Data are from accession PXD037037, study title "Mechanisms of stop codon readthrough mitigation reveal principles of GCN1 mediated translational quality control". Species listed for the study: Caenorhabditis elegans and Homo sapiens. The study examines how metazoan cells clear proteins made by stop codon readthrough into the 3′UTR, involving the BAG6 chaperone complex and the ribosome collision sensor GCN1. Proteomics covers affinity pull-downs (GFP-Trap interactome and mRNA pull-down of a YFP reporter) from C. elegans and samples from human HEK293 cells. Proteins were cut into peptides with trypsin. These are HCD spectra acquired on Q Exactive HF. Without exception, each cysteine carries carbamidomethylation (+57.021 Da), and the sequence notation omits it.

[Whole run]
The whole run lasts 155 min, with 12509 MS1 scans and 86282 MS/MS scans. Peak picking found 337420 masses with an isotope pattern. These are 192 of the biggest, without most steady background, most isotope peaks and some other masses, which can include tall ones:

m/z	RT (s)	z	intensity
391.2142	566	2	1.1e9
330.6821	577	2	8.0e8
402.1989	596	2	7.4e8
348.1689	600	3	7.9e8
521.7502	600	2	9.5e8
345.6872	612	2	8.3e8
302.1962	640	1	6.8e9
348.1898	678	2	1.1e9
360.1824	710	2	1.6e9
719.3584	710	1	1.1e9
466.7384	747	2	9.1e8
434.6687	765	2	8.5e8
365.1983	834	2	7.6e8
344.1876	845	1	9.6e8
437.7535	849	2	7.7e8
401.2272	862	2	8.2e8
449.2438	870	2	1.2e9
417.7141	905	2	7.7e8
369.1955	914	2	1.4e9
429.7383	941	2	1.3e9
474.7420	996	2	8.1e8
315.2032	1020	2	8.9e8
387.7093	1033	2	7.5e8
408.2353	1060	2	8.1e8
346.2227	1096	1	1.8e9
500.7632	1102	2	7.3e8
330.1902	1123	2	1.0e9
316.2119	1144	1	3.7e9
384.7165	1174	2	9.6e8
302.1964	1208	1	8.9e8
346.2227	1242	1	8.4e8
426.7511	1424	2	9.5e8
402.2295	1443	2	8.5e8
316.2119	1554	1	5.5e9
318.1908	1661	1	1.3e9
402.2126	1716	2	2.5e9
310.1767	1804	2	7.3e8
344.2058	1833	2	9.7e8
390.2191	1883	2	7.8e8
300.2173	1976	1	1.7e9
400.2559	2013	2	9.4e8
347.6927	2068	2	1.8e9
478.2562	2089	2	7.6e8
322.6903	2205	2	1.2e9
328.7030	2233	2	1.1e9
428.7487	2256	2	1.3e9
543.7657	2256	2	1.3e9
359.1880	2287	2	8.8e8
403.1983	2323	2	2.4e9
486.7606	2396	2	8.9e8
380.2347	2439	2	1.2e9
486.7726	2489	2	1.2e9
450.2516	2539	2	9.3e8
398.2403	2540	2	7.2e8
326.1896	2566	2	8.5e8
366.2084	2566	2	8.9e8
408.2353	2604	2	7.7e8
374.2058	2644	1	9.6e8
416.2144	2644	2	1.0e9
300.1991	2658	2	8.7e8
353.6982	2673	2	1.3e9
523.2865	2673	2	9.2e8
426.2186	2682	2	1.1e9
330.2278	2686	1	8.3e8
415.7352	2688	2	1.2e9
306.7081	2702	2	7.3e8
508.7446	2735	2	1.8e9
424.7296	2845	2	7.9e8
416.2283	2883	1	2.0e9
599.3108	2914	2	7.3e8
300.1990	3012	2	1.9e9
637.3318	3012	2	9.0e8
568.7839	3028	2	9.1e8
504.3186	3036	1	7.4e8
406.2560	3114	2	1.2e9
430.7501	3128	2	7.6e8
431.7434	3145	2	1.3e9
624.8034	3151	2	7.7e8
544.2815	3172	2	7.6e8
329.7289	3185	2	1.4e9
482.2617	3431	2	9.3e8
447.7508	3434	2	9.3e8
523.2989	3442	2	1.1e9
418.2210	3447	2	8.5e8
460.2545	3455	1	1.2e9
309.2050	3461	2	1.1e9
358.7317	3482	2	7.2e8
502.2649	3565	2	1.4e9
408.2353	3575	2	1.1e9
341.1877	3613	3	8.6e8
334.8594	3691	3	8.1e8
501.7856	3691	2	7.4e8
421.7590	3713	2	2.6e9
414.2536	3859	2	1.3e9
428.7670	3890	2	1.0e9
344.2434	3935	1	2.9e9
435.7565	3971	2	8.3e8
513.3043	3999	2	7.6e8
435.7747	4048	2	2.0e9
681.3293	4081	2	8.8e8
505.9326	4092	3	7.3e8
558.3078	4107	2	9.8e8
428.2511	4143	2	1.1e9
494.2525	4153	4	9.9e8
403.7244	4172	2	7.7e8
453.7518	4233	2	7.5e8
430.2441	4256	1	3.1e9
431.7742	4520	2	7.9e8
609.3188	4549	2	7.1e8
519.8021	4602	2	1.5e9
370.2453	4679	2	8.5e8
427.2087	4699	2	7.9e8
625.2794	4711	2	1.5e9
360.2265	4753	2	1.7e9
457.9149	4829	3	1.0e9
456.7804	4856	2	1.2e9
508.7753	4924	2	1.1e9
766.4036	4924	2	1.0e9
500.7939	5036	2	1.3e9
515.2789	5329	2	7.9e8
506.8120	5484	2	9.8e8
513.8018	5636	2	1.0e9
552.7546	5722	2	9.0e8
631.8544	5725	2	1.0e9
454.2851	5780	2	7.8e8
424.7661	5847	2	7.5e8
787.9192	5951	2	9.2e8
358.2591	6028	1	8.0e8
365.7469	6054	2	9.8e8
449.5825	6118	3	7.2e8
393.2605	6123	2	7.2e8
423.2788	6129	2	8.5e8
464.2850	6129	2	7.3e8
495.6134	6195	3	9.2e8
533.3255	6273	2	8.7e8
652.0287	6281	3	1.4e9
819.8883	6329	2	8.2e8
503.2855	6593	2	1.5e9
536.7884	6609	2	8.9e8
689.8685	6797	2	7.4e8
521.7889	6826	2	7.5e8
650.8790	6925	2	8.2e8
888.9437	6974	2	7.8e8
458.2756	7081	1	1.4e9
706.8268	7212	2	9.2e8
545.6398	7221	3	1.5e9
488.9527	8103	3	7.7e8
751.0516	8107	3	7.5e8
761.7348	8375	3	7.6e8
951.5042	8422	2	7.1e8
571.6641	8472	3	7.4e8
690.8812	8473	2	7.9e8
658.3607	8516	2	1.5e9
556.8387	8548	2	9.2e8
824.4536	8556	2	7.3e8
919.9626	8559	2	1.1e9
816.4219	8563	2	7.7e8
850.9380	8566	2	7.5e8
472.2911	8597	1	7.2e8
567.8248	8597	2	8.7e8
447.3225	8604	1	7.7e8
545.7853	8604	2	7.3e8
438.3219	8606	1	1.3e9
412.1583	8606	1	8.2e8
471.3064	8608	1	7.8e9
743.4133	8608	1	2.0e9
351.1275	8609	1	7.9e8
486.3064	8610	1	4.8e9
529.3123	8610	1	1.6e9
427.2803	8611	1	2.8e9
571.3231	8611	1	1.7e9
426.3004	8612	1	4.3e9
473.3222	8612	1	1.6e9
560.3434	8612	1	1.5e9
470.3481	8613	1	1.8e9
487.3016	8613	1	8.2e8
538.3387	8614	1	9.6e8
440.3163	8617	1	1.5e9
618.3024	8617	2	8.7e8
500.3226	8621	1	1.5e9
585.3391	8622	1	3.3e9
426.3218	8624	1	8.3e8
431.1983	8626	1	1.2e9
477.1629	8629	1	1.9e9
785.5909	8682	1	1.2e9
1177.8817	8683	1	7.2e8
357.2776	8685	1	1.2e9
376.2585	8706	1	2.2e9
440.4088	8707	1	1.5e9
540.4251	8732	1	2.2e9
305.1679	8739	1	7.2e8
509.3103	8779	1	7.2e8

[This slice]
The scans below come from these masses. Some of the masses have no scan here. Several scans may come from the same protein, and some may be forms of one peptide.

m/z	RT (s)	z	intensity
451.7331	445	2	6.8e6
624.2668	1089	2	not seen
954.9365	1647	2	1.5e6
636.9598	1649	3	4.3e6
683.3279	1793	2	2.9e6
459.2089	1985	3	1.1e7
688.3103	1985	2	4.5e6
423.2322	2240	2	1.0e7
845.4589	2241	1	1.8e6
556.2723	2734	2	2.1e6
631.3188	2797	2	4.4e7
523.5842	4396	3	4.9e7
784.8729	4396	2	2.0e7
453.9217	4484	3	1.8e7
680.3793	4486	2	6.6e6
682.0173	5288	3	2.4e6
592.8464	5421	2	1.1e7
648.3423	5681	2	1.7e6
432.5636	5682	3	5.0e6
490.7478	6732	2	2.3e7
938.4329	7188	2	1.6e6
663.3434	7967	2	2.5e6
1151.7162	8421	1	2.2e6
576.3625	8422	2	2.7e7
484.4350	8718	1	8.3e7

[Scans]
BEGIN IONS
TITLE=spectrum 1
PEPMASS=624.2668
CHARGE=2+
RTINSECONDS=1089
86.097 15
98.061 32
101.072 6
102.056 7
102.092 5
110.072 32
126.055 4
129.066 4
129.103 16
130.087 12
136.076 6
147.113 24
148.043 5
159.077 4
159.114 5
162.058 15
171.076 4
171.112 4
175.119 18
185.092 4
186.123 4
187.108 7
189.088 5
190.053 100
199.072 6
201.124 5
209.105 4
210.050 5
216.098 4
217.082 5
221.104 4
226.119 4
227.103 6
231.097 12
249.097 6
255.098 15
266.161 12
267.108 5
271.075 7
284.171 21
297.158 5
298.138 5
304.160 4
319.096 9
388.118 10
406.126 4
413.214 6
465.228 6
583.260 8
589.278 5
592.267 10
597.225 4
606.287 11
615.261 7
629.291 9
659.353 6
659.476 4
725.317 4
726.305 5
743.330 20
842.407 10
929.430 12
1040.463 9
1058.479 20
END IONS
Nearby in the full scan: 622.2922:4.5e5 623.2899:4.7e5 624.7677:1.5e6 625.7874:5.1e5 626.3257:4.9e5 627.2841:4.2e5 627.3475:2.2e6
Annotated peaks:
147.113 y1
284.171 y2
413.214 y3
629.291 y5
743.330 y6
842.407 y7
929.430 y8
465.228 y8^2
1058.479 y9
190.053 b1
319.096 b2
406.126 b3
129.103 y1-H2O
130.087 y1-NH3
266.161 y2-H2O
725.317 y6-H2O
726.305 y6-NH3
1040.463 y9-H2O
255.098 b2-CH4SO
388.118 b3-H2O
162.058 a1
592.267 parent-CH4SO^2
615.261 parent-H2O^2
159.114 SV-CO internal
187.108 SV internal
189.088 ES-CO internal
199.072 ES-H2O internal
217.082 ES internal
249.097 EH-H2O internal
267.108 EH internal
102.056 imm. E
110.072 imm. H
Best hit: [+42.0106]-M[+15.9949]ESVNSEEHK (prob. 0.99)

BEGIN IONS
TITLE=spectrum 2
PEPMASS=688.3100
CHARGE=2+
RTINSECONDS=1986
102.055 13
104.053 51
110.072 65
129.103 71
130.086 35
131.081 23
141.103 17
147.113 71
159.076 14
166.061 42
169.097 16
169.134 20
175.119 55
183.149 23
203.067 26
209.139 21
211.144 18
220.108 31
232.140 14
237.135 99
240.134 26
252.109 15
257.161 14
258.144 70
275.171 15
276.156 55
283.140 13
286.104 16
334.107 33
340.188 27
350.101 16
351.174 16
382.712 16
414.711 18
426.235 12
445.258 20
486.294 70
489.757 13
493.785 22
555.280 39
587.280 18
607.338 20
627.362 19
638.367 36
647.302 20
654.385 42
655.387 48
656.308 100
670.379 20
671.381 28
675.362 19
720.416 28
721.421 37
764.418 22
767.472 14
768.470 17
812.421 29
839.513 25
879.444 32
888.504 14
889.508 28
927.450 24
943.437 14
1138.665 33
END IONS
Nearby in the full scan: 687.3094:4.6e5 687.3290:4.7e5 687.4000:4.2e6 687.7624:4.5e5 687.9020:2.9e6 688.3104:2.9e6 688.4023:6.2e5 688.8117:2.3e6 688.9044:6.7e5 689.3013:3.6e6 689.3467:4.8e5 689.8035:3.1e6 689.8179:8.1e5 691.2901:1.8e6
Annotated peaks:
175.119 y1
675.362 y5
812.421 y6
927.450 y7
587.280 y9^2
203.067 b2
350.101 b3
555.280 y9-CH4SO^2
286.104 b3-CH4SO
656.308 parent-CH4SO^2
104.053 imm. M
110.072 imm. H
Best hit: SDM[+15.9949]VDHQQLMR (prob. 0.99)

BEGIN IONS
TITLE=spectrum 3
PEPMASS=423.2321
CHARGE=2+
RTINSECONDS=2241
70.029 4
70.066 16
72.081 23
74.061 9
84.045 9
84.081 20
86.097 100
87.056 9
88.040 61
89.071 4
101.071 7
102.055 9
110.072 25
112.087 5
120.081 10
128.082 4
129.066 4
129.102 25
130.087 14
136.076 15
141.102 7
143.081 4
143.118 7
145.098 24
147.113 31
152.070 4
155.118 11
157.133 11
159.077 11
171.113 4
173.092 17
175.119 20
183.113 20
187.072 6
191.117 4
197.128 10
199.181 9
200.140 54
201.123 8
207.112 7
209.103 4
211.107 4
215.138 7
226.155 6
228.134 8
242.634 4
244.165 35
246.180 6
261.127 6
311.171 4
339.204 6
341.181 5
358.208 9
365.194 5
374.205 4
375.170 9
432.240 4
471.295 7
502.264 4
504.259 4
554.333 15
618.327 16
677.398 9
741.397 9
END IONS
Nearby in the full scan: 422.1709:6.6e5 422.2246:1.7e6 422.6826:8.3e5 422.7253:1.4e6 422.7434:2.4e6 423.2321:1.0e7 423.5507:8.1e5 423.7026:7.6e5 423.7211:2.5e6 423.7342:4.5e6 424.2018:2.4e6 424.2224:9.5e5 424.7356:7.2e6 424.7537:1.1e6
Annotated peaks:
147.113 y1
244.165 y2
358.208 y3
471.295 y4
618.327 y5
228.134 b2
375.170 b3
129.102 y1-H2O
130.087 y1-NH3
226.155 y2-H2O
341.181 y3-NH3
554.333 y5-CH4SO
211.107 b2-NH3
311.171 b3-CH4SO
87.056 a1
200.140 a2
70.066 imm. P
84.081 imm. K-NH3
86.097 imm. L/I
Best hit: NIM[+15.9949]INPK (prob. 0.99)

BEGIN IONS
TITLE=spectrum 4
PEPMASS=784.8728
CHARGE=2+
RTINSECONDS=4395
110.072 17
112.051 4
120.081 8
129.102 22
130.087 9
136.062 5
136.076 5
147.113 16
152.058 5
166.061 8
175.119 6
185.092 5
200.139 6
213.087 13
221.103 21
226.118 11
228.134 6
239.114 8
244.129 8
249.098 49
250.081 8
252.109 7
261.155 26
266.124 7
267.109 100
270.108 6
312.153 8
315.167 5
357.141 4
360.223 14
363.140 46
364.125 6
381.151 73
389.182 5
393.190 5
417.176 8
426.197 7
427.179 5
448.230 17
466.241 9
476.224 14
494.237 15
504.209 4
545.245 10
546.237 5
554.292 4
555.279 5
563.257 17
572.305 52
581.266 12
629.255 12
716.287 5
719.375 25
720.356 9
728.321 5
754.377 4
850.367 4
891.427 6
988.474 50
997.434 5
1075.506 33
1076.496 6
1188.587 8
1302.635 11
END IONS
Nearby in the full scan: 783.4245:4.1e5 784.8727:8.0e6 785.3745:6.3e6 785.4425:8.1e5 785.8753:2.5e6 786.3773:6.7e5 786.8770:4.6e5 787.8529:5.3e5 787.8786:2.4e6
Annotated peaks:
147.113 y1
261.155 y2
360.223 y3
572.305 y5
719.375 y6
891.427 y8
988.474 y9
1075.506 y10
1188.587 y11
1302.635 y12
720.356 y13^2
267.109 b2
381.151 b3
494.237 b4
581.266 b5
850.367 b8
997.434 b9
129.102 y1-H2O
130.087 y1-NH3
244.129 y2-NH3
554.292 y5-H2O
555.279 y5-NH3
249.098 b2-H2O
363.140 b3-H2O
364.125 b3-NH3
476.224 b4-H2O
563.257 b5-H2O
417.176 b8-NH3^2
239.114 a2
466.241 a4
185.092 SP internal
200.139 NI-CO internal
213.087 PD internal
228.134 NI internal
252.109 HN internal
270.108 PGD internal
312.153 PDV internal
315.167 NIS internal
357.141 SPGD internal
426.197 PDVN internal
629.255 PGDFPD internal
110.072 imm. H
120.081 imm. F
Best hit: EHNISPGDFPDVNK (prob. 0.99)

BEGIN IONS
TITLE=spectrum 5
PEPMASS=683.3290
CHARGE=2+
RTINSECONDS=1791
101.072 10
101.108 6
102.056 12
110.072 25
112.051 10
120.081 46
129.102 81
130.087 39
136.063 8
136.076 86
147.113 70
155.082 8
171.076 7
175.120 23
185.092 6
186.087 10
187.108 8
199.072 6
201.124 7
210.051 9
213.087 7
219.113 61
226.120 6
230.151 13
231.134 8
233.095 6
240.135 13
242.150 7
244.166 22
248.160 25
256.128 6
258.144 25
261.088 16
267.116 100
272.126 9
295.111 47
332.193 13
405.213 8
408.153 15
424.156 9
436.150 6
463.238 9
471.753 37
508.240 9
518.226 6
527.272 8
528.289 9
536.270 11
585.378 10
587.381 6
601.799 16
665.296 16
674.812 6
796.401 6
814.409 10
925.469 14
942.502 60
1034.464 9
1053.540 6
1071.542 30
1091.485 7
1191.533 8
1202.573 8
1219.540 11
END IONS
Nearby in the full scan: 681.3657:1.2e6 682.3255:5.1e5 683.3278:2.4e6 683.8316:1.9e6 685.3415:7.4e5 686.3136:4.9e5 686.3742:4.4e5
Annotated peaks:
147.113 y1
332.193 y3
942.502 y8
471.753 y8^2
1071.542 y9
536.270 y9^2
1202.573 y10
601.799 y10^2
295.111 b2
424.156 b3
1034.464 b8
1091.485 b9
1219.540 b10
129.102 y1-H2O
130.087 y1-NH3
258.144 y2-NH3
925.469 y8-NH3
463.238 y8-NH3^2
1053.540 y9-H2O
527.272 y9-H2O^2
267.116 a2
674.812 parent-NH3^2
186.087 GQ internal
233.095 ME-CO internal
261.088 ME internal
101.072 imm. Q
101.108 imm. K
102.056 imm. E
136.076 imm. Y
Best hit: YMEPVREEGQK (prob. 0.99)

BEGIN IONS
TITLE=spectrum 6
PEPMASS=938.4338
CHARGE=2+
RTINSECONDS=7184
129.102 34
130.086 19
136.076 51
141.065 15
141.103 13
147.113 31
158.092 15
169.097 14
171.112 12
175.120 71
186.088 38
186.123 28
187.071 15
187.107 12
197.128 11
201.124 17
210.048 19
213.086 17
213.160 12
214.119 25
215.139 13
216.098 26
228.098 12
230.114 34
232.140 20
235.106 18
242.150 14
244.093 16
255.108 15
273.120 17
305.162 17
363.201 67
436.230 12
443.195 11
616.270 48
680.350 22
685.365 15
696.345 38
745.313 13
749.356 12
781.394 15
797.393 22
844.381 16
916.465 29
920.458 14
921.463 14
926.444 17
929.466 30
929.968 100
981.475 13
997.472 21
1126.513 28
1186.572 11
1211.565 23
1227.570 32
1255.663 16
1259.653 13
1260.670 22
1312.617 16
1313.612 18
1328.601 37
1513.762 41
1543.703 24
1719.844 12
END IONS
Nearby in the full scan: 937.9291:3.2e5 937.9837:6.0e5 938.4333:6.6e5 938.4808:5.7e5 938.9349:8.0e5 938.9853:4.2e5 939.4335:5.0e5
Annotated peaks:
175.120 y1
232.140 y2
436.230 y4
696.345 y6
797.393 y7
926.444 y8
997.472 y9
1126.513 y10
1227.570 y11
1328.601 y12
1543.703 y14
186.088 b3
158.092 a3
Best hit: GGAFSQTTEAETP[+15.9949]FGFGR (prob. 0.75); anything else (prob. 0.25)

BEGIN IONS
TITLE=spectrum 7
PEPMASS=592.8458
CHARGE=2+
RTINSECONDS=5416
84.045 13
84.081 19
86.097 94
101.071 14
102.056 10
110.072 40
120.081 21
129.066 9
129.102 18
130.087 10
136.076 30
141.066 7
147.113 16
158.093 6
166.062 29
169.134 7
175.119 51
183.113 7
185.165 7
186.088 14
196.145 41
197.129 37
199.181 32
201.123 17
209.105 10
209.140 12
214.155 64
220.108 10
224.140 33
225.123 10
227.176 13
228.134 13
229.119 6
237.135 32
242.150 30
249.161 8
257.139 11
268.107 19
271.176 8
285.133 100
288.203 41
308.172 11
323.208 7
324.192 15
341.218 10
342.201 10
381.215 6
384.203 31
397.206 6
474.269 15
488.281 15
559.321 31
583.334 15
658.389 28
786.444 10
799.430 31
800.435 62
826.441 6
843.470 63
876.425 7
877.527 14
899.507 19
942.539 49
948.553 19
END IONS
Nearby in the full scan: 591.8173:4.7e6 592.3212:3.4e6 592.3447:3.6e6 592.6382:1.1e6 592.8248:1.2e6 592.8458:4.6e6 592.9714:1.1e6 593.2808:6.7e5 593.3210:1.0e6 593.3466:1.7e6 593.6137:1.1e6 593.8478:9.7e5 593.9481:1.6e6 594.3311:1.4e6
Annotated peaks:
175.119 y1
288.203 y2
488.281 y4
948.553 y8
237.135 b2
308.172 b3
158.093 y1-NH3
271.176 y2-NH3
209.140 a2
84.045 imm. E-H2O
86.097 imm. L/I
102.056 imm. E
110.072 imm. H
136.076 imm. Y
Best hit: VHAYIIAELR (prob. 0.99)

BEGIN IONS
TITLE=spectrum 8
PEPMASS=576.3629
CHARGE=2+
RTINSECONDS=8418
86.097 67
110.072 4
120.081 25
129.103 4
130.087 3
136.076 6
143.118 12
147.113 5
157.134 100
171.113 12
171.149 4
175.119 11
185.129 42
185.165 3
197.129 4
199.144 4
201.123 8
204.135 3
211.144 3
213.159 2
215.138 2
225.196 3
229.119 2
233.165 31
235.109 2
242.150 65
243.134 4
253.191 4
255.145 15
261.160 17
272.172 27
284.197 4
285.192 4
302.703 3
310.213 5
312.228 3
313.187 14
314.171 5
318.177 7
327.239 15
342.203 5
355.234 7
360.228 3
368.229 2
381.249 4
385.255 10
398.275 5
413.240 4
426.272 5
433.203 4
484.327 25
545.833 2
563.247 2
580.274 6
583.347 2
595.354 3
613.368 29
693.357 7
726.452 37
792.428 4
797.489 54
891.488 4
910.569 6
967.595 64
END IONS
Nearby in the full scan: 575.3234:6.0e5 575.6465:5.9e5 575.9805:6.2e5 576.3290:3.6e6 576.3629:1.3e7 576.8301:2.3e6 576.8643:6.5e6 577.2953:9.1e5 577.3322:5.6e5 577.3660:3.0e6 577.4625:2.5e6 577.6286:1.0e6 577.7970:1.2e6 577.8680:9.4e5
Annotated peaks:
175.119 y1
272.172 y2
385.255 y3
484.327 y4
613.368 y5
726.452 y6
797.489 y7
910.569 y8
967.595 y9
185.129 b2
242.150 b3
355.234 b4
426.272 b5
255.145 y2-NH3
368.229 y3-NH3
595.354 y5-H2O
157.134 a2
327.239 a4
398.275 a5
143.118 IG-CO internal
171.113 IG internal
185.165 VI-CO internal
201.123 EV-CO internal
211.144 IP internal
213.159 VI internal
215.138 LE-CO internal
229.119 EV internal
243.134 LE internal
284.197 IGL internal
310.213 VIP internal
314.171 ALE internal
342.203 LEV internal
413.240 ALEV internal
86.097 imm. L/I
Best hit: AIGLALEVIPR (prob. 0.99)

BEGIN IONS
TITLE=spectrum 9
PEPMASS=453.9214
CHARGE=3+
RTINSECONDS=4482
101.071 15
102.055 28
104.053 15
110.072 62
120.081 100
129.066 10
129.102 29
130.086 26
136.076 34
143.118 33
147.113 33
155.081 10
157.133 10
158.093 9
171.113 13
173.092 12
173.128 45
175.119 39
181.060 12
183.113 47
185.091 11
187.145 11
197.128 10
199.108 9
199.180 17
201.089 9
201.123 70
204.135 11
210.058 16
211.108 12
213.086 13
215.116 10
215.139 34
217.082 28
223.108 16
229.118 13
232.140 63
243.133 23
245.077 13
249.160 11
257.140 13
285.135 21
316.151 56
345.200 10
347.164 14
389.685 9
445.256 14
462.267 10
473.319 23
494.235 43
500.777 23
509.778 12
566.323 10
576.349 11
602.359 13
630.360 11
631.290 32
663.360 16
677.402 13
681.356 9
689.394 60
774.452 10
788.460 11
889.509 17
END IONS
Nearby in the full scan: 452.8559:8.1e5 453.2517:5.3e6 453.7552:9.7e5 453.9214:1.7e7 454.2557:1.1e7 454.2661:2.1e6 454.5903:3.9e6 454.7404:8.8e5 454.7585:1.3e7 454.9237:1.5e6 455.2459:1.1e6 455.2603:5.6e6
Annotated peaks:
147.113 y1
473.319 y4
602.359 y5
689.394 y6
345.200 y6^2
788.460 y7
889.509 y8
445.256 y8^2
509.778 y9^2
566.323 y10^2
229.118 b2
129.102 y1-H2O
130.086 y1-NH3
500.777 y9-H2O^2
211.108 b2-H2O
102.055 a1
201.123 a2
316.151 VSE internal
Best hit: EVLETVSEGLRK (prob. 0.99)

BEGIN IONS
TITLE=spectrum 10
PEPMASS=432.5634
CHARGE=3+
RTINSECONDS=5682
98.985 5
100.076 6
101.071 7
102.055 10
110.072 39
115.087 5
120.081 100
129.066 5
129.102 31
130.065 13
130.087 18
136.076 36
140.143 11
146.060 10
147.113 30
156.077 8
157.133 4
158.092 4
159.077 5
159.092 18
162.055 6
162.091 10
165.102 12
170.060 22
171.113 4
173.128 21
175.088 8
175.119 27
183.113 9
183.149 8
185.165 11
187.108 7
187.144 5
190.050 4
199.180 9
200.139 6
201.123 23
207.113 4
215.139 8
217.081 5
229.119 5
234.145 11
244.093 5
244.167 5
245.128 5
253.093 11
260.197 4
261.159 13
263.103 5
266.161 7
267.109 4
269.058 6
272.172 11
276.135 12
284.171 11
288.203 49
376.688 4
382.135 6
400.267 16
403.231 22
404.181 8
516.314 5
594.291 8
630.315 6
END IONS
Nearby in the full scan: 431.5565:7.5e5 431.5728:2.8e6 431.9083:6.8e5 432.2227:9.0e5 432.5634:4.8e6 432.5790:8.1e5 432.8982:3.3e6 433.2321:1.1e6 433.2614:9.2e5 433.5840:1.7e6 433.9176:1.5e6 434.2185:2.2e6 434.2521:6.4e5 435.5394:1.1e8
Annotated peaks:
175.119 y1
288.203 y2
403.231 y3
516.314 y4
594.291 b5
158.092 y1-NH3
185.165 a2
382.135 HDE internal
102.055 imm. E
110.072 imm. H
159.092 imm. W
Best hit: VIHDEWIDIR (prob. 0.99)

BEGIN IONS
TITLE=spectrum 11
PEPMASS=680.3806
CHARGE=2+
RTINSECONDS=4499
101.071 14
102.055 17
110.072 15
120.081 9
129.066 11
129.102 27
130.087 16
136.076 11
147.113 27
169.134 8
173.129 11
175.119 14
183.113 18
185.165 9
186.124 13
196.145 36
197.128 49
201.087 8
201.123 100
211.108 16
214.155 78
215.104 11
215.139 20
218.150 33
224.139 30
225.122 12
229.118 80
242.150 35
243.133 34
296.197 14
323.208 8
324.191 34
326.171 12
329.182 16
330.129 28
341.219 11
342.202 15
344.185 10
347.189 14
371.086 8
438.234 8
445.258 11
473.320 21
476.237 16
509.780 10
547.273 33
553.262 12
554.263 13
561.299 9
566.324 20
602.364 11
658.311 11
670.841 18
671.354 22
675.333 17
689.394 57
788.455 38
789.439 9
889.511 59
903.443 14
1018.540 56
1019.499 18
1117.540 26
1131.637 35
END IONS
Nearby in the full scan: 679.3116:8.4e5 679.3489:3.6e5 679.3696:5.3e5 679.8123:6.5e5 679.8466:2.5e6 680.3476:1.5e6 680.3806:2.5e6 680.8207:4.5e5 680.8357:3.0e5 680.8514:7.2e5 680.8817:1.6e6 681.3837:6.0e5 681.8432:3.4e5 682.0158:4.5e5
Same neutral mass as scan 9, at another charge and at about the same time. Shared peaks include that scan's y4, y5, y6, y7, y8, y8^2, y9^2 and y10^2.
Annotated peaks:
147.113 y1
473.320 y4
602.364 y5
689.394 y6
788.455 y7
889.511 y8
445.258 y8^2
509.780 y9^2
1131.637 y10
566.324 y10^2
229.118 b2
342.202 b3
671.354 b6
129.102 y1-H2O
130.087 y1-NH3
211.108 b2-H2O
324.191 b3-H2O
102.055 a1
201.123 a2
215.139 LE-CO internal
225.122 LE-H2O internal
243.133 LE internal
Best hit: EVLETVSEGLRK (prob. 0.99)
Apparently also in the isolation window: QLVDDLQAEEAK, 2+, precursor 679.85. Ions: y2 218.150, b2 242.150, b3 341.219, y4 476.237, y5 547.273, y6 675.333, y8 903.443, y10 1117.540

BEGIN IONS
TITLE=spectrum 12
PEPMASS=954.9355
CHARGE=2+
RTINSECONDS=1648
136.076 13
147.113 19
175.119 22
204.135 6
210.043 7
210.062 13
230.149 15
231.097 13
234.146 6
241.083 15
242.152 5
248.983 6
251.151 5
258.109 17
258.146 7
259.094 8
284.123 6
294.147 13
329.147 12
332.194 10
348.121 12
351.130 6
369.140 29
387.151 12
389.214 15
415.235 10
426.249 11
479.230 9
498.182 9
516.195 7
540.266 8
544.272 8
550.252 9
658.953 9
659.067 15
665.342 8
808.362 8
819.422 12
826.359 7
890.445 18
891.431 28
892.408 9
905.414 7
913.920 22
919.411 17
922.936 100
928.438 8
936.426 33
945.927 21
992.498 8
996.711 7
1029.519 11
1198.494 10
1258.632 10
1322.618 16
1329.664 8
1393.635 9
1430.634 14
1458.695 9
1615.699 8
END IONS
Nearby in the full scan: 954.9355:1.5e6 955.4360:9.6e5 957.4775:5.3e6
Annotated peaks:
147.113 y1
294.147 y2
479.230 y4
992.498 y8
1322.618 y11
259.094 b2
387.151 b3
516.195 b4
1430.634 b12
1615.699 b14
808.362 b14^2
230.149 y2-CH4SO
544.272 y5-CH4SO
1258.632 y11-CH4SO
241.083 b2-H2O
369.140 b3-H2O
498.182 b4-H2O
231.097 a2
922.936 parent-CH4SO^2
945.927 parent-H2O^2
329.147 QEA internal
Best hit: EEQEATQTDRIEGQM[+15.9949]K (prob. 0.99)

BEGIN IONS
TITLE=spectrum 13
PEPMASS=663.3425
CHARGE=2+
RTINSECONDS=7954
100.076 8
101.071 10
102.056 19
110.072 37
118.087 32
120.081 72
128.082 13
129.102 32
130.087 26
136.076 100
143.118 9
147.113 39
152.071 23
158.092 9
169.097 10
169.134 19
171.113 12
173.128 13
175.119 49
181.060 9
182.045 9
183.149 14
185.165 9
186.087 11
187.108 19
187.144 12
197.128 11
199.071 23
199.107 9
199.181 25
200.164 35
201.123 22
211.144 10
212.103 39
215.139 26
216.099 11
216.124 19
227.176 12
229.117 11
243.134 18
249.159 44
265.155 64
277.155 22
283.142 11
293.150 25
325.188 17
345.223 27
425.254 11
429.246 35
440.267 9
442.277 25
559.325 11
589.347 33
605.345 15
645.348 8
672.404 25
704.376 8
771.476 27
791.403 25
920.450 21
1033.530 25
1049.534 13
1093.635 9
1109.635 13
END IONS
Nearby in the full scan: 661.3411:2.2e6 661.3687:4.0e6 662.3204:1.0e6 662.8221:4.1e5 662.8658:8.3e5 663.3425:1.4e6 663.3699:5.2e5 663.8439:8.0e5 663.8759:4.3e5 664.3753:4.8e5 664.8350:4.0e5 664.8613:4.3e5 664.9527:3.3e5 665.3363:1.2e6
Annotated peaks: no ion series assigned
Best hit: unassigned

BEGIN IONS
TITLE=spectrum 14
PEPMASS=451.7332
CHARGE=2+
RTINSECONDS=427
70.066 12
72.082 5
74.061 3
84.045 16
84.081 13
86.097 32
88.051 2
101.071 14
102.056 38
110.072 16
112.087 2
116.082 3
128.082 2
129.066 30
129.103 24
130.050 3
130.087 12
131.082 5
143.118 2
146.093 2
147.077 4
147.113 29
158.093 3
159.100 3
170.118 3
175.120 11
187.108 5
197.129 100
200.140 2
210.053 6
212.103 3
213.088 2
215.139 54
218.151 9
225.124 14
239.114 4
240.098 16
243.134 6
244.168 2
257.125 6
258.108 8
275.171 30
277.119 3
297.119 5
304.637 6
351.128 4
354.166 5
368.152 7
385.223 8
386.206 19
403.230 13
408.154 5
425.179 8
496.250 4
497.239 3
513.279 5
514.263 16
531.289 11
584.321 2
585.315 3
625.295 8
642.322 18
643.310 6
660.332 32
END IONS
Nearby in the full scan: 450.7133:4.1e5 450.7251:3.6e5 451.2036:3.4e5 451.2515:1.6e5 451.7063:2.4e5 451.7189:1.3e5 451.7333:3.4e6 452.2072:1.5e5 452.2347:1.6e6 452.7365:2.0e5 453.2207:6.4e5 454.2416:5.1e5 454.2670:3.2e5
Annotated peaks:
147.113 y1
218.151 y2
275.171 y3
403.230 y4
531.289 y5
660.332 y6
243.134 b2
129.103 y1-H2O
130.087 y1-NH3
200.140 y2-H2O
385.223 y4-H2O
386.206 y4-NH3
514.263 y5-NH3
642.322 y6-H2O
643.310 y6-NH3
225.124 b2-H2O
354.166 b3-H2O
102.056 a1
215.139 a2
129.066 GA internal
240.098 EQ-H2O internal
257.125 QQ internal
258.108 EQ internal
84.045 imm. E-H2O
84.081 imm. K-NH3
86.097 imm. L/I
101.071 imm. Q
Best hit: EIEQQGAK (prob. 0.99)

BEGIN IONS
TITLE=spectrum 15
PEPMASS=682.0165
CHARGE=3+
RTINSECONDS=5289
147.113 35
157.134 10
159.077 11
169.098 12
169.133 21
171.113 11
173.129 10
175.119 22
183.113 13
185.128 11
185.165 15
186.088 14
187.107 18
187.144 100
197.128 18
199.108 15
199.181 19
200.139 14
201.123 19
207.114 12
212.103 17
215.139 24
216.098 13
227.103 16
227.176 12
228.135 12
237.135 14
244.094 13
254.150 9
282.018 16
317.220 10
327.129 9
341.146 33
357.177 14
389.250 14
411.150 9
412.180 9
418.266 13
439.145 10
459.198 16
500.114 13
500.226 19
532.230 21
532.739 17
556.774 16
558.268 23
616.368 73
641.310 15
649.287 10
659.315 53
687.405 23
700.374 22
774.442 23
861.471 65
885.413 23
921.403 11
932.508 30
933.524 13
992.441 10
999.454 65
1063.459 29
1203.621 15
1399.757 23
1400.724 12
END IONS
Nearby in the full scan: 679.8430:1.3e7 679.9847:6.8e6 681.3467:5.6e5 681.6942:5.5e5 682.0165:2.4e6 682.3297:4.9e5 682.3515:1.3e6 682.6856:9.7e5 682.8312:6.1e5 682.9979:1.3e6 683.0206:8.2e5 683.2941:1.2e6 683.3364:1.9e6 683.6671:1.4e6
Annotated peaks:
147.113 y1
317.220 y3
418.266 y4
616.368 y6
687.405 y7
774.442 y8
861.471 y9
932.508 y10
459.198 b4
558.268 b5
659.315 b6
885.413 b8
999.454 b9
500.226 b9^2
556.774 b10^2
201.123 y4-NH3^2
641.310 b6-H2O
207.114 a2
157.134 LA-CO internal
159.077 AS internal
169.098 AP internal
171.113 GL internal
185.128 LA internal
199.108 TP internal
200.139 NL-CO internal
216.098 EN-CO internal
227.103 PE internal
228.135 NL internal
237.135 HV internal
244.094 EN internal
341.146 PEN internal
357.177 ENL internal
Best hit: AYSHVTPENLASSAPTTGLK (prob. 0.99)

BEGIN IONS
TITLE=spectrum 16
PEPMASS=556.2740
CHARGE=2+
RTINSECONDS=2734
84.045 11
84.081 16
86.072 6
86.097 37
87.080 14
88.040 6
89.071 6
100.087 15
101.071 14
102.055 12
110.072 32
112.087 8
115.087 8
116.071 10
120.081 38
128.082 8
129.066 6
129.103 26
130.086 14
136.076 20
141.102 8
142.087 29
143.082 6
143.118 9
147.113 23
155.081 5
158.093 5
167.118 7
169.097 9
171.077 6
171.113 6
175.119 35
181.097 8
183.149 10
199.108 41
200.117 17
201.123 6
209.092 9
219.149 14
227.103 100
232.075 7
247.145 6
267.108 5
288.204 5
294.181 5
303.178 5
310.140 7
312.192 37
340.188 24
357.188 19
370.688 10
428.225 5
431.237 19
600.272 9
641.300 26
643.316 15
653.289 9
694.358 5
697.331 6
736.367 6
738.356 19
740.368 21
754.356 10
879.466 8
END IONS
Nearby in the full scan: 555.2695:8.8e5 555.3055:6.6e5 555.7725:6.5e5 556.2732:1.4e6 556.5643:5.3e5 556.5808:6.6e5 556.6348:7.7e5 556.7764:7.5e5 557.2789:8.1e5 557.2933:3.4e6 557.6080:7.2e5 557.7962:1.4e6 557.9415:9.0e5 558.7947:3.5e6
Annotated peaks: no ion series assigned
Best hit: no peptide assigned

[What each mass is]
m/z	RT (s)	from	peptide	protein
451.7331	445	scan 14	EIEQQGAK	cct-3
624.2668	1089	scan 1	[+42.0106]-M[+15.9949]ESVNSEEHK	Receptor-mediated endocytosis 1 isoform II (Q7KFZ3)
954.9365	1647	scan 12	EEQEATQTDRIEGQM[+15.9949]K	Receptor-mediated endocytosis 1 isoform II (Q7KFZ3)
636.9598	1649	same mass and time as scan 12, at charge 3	EEQEATQTDRIEGQM[+15.9949]K	Receptor-mediated endocytosis 1 isoform II (Q7KFZ3)
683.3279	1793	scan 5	YMEPVREEGQK	Receptor-mediated endocytosis 1 isoform II (Q7KFZ3)
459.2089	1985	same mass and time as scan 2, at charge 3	SDM[+15.9949]VDHQQLMR	Receptor-mediated endocytosis 1 isoform II (Q7KFZ3)
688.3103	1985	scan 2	SDM[+15.9949]VDHQQLMR	Receptor-mediated endocytosis 1 isoform II (Q7KFZ3)
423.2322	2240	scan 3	NIM[+15.9949]INPK	cct-3
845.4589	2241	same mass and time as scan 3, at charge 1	NIM[+15.9949]INPK	cct-3
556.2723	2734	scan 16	not assigned	-
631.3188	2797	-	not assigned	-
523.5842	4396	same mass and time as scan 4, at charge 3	EHNISPGDFPDVNK	Receptor-mediated endocytosis 1 isoform II (Q7KFZ3)
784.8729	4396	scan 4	EHNISPGDFPDVNK	Receptor-mediated endocytosis 1 isoform II (Q7KFZ3)
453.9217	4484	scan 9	EVLETVSEGLRK	Receptor-mediated endocytosis 1 isoform II (Q7KFZ3)
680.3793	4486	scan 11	EVLETVSEGLRK	Receptor-mediated endocytosis 1 isoform II (Q7KFZ3)
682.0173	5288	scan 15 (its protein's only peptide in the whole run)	AYSHVTPENLASSAPTTGLK	catp-7 (rests on one peptide)
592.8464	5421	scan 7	VHAYIIAELR	Receptor-mediated endocytosis 1 isoform II (Q7KFZ3)
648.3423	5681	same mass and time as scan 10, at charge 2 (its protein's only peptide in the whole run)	VIHDEWIDIR	nsph-4.2 (rests on one peptide)
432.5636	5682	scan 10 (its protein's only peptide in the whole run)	VIHDEWIDIR	nsph-4.2 (rests on one peptide)
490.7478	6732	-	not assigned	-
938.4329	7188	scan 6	GGAFSQTTEAETP[+15.9949]FGFGR (uncertain)	Receptor-mediated endocytosis 1 isoform II (Q7KFZ3), if the peptide is right
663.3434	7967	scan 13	not assigned	-
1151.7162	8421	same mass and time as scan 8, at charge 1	AIGLALEVIPR	cct-3
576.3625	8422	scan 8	AIGLALEVIPR	cct-3
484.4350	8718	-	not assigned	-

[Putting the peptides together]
- Scans 1, 2, 4, 5, 7, 9, 11 and 12: 7 peptides of Receptor-mediated endocytosis 1 isoform II (Q7KFZ3). These scans cover residues 50-59, 77-92, 264-274, 296-307, 501-511, 586-595 and 625-638 of its 835 residues. Scan 6 may belong here too.
- Scans 3, 8 and 14: 3 peptides of T-complex protein 1 subunit gamma (cct-3, Q9N4J8). These scans cover residues 402-408, 423-430 and 441-451 of its 543 residues.